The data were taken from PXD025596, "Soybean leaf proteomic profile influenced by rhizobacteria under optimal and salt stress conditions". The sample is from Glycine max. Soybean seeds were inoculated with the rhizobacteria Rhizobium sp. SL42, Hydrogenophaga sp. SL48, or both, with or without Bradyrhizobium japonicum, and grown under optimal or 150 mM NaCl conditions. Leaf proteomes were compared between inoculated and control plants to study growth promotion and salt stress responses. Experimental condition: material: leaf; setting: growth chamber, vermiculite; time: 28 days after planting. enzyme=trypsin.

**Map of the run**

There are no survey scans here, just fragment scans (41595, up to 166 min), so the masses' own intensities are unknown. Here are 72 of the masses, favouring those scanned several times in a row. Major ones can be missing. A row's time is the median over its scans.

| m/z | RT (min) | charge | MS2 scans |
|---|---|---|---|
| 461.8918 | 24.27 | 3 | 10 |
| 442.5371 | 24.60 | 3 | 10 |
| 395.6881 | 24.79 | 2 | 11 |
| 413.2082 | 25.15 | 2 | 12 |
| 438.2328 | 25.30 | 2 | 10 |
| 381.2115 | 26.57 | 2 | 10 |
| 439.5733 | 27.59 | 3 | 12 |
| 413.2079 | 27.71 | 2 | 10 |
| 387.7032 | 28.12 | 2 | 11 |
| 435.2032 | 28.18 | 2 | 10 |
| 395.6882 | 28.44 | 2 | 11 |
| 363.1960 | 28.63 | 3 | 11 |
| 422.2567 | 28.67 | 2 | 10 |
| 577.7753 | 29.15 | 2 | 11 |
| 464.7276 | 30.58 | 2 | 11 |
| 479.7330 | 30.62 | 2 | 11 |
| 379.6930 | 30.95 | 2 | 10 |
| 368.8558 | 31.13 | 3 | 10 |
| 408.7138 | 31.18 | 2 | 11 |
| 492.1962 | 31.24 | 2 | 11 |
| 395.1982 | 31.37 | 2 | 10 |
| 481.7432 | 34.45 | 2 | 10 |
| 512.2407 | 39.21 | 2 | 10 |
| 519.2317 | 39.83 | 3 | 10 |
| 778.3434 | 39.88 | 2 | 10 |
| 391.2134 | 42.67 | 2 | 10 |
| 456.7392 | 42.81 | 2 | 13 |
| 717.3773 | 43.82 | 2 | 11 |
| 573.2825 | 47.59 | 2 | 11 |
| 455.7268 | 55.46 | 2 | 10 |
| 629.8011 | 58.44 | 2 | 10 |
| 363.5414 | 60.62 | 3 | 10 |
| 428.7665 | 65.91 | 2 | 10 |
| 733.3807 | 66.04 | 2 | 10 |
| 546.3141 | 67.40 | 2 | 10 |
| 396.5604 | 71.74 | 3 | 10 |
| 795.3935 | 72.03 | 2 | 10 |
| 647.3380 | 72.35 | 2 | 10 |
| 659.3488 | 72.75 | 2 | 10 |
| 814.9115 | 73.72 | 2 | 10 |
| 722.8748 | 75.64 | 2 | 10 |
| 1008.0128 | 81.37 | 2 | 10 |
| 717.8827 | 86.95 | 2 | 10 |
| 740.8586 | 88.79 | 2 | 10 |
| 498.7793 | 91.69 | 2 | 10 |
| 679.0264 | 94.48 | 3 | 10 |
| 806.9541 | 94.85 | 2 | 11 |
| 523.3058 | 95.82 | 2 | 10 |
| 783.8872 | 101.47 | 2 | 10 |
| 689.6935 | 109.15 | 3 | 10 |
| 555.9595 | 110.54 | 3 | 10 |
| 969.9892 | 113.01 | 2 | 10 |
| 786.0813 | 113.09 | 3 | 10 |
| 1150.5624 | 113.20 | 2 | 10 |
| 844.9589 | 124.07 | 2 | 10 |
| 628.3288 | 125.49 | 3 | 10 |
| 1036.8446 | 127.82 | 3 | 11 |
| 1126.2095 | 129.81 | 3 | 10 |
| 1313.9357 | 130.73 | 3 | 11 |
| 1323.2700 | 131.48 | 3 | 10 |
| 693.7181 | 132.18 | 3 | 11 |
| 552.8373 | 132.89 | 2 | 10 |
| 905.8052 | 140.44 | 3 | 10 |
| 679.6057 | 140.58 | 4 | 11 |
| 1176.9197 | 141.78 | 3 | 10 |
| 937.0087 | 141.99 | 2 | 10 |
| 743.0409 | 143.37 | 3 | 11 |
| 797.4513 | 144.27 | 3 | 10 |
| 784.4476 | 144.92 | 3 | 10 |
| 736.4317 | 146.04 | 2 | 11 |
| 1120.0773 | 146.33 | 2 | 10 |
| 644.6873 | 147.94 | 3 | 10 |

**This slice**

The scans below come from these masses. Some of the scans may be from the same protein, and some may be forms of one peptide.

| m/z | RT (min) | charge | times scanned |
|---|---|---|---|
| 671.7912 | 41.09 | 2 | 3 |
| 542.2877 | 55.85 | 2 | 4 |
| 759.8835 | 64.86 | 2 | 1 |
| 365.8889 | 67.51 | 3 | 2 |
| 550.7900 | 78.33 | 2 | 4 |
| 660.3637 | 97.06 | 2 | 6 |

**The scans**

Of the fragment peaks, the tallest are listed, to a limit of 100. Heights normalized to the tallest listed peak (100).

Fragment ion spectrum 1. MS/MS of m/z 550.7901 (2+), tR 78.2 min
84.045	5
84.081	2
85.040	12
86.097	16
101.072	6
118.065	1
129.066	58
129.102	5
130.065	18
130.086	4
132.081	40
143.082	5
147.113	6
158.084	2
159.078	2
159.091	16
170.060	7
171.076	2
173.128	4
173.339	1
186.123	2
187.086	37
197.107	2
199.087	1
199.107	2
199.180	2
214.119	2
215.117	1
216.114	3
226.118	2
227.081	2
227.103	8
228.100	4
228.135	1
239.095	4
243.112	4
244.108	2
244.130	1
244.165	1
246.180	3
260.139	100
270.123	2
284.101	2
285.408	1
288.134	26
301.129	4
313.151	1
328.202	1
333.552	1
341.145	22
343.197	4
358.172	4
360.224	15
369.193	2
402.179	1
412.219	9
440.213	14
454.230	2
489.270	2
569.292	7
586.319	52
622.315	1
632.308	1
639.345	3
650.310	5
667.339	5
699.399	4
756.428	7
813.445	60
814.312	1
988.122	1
Fragment annotation: 84.045 (imm(E-H2O)); 84.081 (imm(K-NH3)); 86.097 (imm(L/I)); 129.102 (y1-H2O); 130.086 (y1-NH3); 147.113 (y1); 159.091 (imm(W)); 186.123 (NV-CO internal); 199.107 (PE-CO internal); 214.119 (NV internal); 216.114 (WG-CO internal); 227.103 (PE internal); 228.135 (GGL internal); 244.108 (WG internal); 246.180 (y2); 260.139 (a2); 270.123 (b2-H2O); 288.134 (b2); 301.129 (WGG internal); 341.145 (PEN internal); 343.197 (y3-NH3); 360.224 (y3); 402.179 (b4); 440.213 (PENV internal); 454.230 (LPEN internal); 489.270 (y4); 569.292 (y5-NH3); 586.319 (y5); 699.399 (y6); 756.428 (y7); 813.445 (y8)
Candidate: TWGGLPENVK
How sure: very strong, 99%

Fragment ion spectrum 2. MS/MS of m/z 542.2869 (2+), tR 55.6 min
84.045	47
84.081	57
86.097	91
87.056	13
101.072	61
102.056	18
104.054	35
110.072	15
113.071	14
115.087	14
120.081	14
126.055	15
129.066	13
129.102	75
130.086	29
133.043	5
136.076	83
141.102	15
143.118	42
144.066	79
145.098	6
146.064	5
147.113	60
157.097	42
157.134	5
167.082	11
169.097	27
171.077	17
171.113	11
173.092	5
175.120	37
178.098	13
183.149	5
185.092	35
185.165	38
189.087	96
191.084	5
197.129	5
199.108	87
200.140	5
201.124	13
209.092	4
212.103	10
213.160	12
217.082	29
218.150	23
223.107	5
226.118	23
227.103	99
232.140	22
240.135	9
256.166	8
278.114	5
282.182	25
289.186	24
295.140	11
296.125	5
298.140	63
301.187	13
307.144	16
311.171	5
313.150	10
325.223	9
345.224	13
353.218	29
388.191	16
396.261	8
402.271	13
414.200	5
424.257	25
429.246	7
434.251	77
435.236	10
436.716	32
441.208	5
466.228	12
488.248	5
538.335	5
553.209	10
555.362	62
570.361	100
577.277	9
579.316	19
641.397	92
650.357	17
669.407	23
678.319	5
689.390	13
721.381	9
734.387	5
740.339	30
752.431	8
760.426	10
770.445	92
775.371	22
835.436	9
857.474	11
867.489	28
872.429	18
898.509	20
Fragment annotation: 84.045 (imm(E-H2O)); 84.081 (imm(K-NH3)); 86.097 (imm(L/I)); 102.056 (imm(E)); 129.102 (y1-H2O); 130.086 (y1-NH3); 147.113 (y1); 189.087 (a2); 200.140 (y2-H2O); 201.124 (y2-NH3); 217.082 (b2); 218.150 (y2); 240.135 (APA internal); 256.166 (ALA internal); 282.182 (PAL internal); 289.186 (y3); 296.125 (b3-H2O); 298.140 (PEA internal); 353.218 (APAL internal); 402.271 (y4); 424.257 (PALAA internal); 434.251 (y9 2+); 466.228 (PEAPA internal); 570.361 (y6); 579.316 (PEAPAL internal); 641.397 (y7); 752.431 (y8-H2O); 770.445 (y8); 867.489 (y9)
Candidate: DTPEAPALAAK
How sure: very strong, 99%
Probable second peptide in the scan: SPQTNPIIGR [z=2] - 175.120 (y1); 185.092 (b2); 232.140 (y2); 313.150 (b3); 345.224 (y3); 414.200 (b4); 555.362 (y5); 669.407 (y6); 898.509 (y8)

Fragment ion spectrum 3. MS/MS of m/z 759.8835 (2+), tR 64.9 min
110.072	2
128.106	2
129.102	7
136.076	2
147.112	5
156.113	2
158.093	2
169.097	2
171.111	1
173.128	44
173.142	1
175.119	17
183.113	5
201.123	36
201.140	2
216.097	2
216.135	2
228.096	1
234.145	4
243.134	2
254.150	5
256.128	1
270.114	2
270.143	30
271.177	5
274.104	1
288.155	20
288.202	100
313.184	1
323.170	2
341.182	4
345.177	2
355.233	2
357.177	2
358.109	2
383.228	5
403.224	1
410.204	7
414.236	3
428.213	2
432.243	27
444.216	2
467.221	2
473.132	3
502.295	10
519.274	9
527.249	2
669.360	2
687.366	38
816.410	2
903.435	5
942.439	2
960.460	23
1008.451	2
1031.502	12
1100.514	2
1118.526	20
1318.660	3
Fragment annotation: 129.102 (y1-H2O); 147.112 (y1); 169.097 (PA internal); 173.128 (a2); 183.113 (b2-H2O); 201.123 (b2); 216.097 (SAG internal); 216.135 (y2-H2O); 234.145 (y2); 256.128 (PAS internal); 270.143 (b3-H2O); 274.104 (GSE internal); 288.155 (b3); 357.177 (ASPT internal); 383.228 (b4-H2O); 414.236 (y4-H2O); 432.243 (y4); 519.274 (y5); 669.360 (y7-H2O); 687.366 (y7); 816.410 (y8); 903.435 (y9); 942.439 (y10-H2O); 960.460 (y10); 1031.502 (y11); 1100.514 (y12-H2O); 1118.526 (y12); 1318.660 (y14)
Candidate: SLSLSAGSEPASPTSK
How sure: very strong, 99%

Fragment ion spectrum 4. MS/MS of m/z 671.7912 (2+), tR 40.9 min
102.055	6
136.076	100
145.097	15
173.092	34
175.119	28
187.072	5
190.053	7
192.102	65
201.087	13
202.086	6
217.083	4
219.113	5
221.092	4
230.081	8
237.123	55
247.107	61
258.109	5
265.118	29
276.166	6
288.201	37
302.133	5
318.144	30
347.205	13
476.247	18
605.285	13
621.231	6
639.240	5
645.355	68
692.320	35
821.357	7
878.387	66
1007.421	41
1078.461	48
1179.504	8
Fragment annotation: 102.055 (imm(E)); 136.076 (imm(Y)); 145.097 (TA-CO internal); 173.092 (TA internal); 175.119 (y1); 187.072 (EG internal); 201.087 (AE internal); 217.083 (ES internal); 237.123 (a2); 247.107 (b2-H2O); 258.109 (AEG internal); 265.118 (b2); 276.166 (y2); 302.133 (TAE internal); 318.144 (b3-H2O); 347.205 (y3); 476.247 (y4); 605.285 (y5); 692.320 (y6); 821.357 (y7); 878.387 (y8); 1007.421 (y9); 1078.461 (y10); 1179.504 (y11)
Candidate: YTAEGESEEATR
How sure: very strong, 99%

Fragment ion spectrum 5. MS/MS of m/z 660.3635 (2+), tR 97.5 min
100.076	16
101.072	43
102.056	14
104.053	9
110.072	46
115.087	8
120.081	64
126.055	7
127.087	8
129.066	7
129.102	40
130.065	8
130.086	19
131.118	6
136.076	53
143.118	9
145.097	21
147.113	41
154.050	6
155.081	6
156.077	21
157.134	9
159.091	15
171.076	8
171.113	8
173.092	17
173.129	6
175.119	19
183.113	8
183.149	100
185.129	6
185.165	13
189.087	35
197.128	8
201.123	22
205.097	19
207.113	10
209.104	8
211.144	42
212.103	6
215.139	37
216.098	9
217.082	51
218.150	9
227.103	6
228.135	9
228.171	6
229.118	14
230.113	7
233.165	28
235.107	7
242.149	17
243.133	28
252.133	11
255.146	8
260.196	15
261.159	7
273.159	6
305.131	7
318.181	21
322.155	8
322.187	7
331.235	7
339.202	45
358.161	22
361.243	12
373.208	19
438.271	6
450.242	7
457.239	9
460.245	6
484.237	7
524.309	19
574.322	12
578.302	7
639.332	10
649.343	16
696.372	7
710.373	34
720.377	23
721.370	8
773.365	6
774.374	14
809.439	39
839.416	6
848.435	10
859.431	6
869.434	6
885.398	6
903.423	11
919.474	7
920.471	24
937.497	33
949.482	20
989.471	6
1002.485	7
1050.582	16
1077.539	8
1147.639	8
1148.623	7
Fragment annotation: 101.072 (imm(Q)); 129.102 (y1-H2O); 130.086 (y1-NH3); 136.076 (imm(Y)); 145.097 (a2); 147.113 (y1); 155.081 (b2-H2O); 173.092 (b2); 242.149 (a3); 252.133 (b3-H2O); 260.196 (y2); 339.202 (PLQ internal); 361.243 (y3); 438.271 (PLQV internal); 460.245 (y8-H2O 2+); 524.309 (y4); 574.322 (y10 2+); 639.332 (y5); 710.373 (y6); 809.439 (y7); 920.471 (y8-NH3); 937.497 (y8); 1050.582 (y9); 1147.639 (y10)
Candidate: ATPLQVADYTLK
How sure: very strong, 99%

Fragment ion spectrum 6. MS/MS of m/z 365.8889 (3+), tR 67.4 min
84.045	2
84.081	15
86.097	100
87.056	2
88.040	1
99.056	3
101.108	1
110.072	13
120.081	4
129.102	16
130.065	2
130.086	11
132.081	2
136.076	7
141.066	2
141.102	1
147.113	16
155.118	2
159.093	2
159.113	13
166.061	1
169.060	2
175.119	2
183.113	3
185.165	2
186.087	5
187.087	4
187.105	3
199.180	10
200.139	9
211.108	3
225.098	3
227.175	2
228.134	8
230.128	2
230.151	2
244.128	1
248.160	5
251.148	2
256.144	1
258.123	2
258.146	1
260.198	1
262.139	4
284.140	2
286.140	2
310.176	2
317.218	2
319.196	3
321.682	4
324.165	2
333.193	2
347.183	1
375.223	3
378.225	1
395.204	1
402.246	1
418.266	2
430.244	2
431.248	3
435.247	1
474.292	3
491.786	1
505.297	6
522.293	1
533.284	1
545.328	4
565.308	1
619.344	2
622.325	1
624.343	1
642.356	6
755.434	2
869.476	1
Fragment annotation: 84.081 (imm(K-NH3)); 86.097 (imm(L/I)); 87.056 (imm(N)); 101.108 (imm(K)); 110.072 (imm(H)); 129.102 (y1-H2O); 130.086 (y1-NH3); 147.113 (y1); 159.113 (SV-CO internal); 187.105 (SV internal); 199.180 (a2); 200.139 (LN-CO internal); 225.098 (HS internal); 227.175 (b2); 228.134 (LN internal); 230.151 (y2-H2O); 248.160 (y2); 251.148 (LH internal); 258.146 (SVA internal); 319.196 (y3); 321.682 (y6 2+); 324.165 (HSV internal); 378.225 (y7 2+); 395.204 (HSVA internal); 418.266 (y4); 435.247 (y8 2+); 491.786 (y9 2+); 505.297 (y5); 624.343 (y6-H2O); 642.356 (y6); 755.434 (y7); 869.476 (y8)
Candidate: LLNLHSVATK
How sure: very strong, 99%

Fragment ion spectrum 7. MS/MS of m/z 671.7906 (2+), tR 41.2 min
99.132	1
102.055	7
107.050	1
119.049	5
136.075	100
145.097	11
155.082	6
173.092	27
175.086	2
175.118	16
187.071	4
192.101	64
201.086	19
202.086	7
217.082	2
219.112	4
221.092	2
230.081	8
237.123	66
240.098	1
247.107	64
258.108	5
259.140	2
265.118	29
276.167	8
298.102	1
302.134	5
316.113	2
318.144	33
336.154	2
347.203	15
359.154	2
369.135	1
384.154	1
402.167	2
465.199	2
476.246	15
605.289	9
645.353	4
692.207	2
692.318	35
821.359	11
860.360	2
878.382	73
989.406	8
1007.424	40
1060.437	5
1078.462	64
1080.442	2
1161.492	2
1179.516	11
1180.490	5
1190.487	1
Same precursor as scan 4 and at about the same time. Shared peaks include that scan's y4, y5, y6, y7, y8, y9, y10 and y11.
Fragment annotation: 102.055 (imm(E)); 136.075 (imm(Y)); 145.097 (TA-CO internal); 155.082 (TA-H2O internal); 173.092 (TA internal); 175.118 (y1); 187.071 (EG internal); 201.086 (AE internal); 217.082 (ES internal); 237.123 (a2); 240.098 (AEG-H2O internal); 247.107 (b2-H2O); 258.108 (AEG internal); 259.140 (y2-NH3); 265.118 (b2); 276.167 (y2); 298.102 (EGE-H2O internal); 302.134 (TAE internal); 316.113 (EGE internal); 318.144 (b3-H2O); 336.154 (b3); 347.203 (y3); 359.154 (TAEG internal); 465.199 (b4); 476.246 (y4); 605.289 (y5); 692.318 (y6); 821.359 (y7); 878.382 (y8); 989.406 (y9-H2O); 1007.424 (y9); 1078.462 (y10); 1161.492 (y11-H2O); 1179.516 (y11)
Candidate: YTAEGESEEATR
How sure: very strong, 99%

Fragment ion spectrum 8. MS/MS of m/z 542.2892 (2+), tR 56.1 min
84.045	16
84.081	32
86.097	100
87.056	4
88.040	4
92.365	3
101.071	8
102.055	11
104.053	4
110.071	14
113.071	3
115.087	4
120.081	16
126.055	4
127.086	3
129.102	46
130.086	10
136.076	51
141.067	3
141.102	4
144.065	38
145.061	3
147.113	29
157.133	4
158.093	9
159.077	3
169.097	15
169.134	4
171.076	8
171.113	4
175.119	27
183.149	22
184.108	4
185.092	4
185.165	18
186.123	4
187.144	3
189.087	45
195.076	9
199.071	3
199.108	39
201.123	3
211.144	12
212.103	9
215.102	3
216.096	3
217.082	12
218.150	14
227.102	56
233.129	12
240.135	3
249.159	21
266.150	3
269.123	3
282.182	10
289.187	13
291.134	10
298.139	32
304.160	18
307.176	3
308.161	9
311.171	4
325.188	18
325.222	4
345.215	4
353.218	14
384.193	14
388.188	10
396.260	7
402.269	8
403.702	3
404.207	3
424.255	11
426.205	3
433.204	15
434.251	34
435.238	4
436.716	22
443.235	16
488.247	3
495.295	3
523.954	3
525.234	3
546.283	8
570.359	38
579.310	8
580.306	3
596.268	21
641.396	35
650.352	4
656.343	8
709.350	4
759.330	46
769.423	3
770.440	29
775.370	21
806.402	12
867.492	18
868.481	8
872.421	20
Same precursor as scan 2 and at about the same time. The peaks in common include that scan's y2, y3, y4, y6, y7, y8, y9 and y9 2+.
Fragment annotation: 84.045 (imm(E-H2O)); 84.081 (imm(K-NH3)); 86.097 (imm(L/I)); 88.040 (a1); 102.055 (imm(E)); 129.102 (y1-H2O); 130.086 (y1-NH3); 147.113 (y1); 189.087 (a2); 199.071 (b2-H2O); 201.123 (y2-NH3); 217.082 (b2); 218.150 (y2); 240.135 (APA internal); 282.182 (PAL internal); 289.187 (y3); 298.139 (PEA internal); 353.218 (APAL internal); 402.269 (y4); 424.255 (PALAA internal); 434.251 (y9 2+); 570.359 (y6); 579.310 (PEAPAL internal); 641.396 (y7); 770.440 (y8); 867.492 (y9)
Candidate: DTPEAPALAAK
How sure: very strong, 99%

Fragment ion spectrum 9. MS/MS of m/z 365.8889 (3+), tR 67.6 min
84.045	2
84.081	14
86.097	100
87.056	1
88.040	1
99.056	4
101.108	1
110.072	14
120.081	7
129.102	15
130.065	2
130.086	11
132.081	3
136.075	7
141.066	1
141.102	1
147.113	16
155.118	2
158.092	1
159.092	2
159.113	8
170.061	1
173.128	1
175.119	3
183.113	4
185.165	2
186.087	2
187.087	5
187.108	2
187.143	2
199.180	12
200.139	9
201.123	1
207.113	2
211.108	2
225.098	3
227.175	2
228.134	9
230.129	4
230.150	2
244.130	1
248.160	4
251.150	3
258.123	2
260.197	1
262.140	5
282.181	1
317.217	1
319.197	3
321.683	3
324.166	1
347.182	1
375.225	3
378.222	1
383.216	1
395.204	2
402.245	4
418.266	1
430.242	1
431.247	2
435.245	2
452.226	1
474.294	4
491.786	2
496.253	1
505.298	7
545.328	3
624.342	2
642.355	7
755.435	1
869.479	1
The same precursor as scan 6 and at about the same time. Shared peaks include that scan's y5, y6, y6 2+, y7, y7 2+, y8, y8 2+ and y9 2+.
Fragment annotation: 84.081 (imm(K-NH3)); 86.097 (imm(L/I)); 87.056 (imm(N)); 101.108 (imm(K)); 110.072 (imm(H)); 129.102 (y1-H2O); 130.086 (y1-NH3); 147.113 (y1); 159.113 (SV-CO internal); 187.108 (SV internal); 199.180 (a2); 200.139 (LN-CO internal); 201.123 (y4-NH3 2+); 225.098 (HS internal); 227.175 (b2); 228.134 (LN internal); 230.150 (y2-H2O); 248.160 (y2); 251.150 (LH internal); 319.197 (y3); 321.683 (y6 2+); 324.166 (HSV internal); 378.222 (y7 2+); 395.204 (HSVA internal); 418.266 (y4); 435.245 (y8 2+); 452.226 (NLHS internal); 491.786 (y9 2+); 505.298 (y5); 624.342 (y6-H2O); 642.355 (y6); 755.435 (y7); 869.479 (y8)
Candidate: LLNLHSVATK
How sure: very strong, 99%

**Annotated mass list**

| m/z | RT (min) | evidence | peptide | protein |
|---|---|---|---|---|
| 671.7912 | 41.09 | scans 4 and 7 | YTAEGESEEATR | Fructose-bisphosphate aldolase (I1JSJ3) |
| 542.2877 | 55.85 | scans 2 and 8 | DTPEAPALAAK | Uncharacterized protein (I1MDY6) |
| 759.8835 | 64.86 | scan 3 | SLSLSAGSEPASPTSK | Uncharacterized protein (I1MDY6) |
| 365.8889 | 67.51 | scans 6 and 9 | LLNLHSVATK | Ferritin-4, chloroplastic (Q948P5) |
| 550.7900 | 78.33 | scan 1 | TWGGLPENVK | Fructose-bisphosphate aldolase (I1JSJ3) |
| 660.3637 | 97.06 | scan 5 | ATPLQVADYTLK | Fructose-bisphosphate aldolase (I1JSJ3) |

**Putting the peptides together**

- Scans 1, 4, 5 and 7: 3 peptides of Fructose-bisphosphate aldolase (LOC100798677, I1JSJ3). These scans cover residues 278-289, 345-354 and 375-386 of its 395 residues.
- Scans 2, 3 and 8: 2 peptides of Uncharacterized protein (LOC100776794, I1MDY6). These scans cover residues 243-258 and 336-346 of its 562 residues.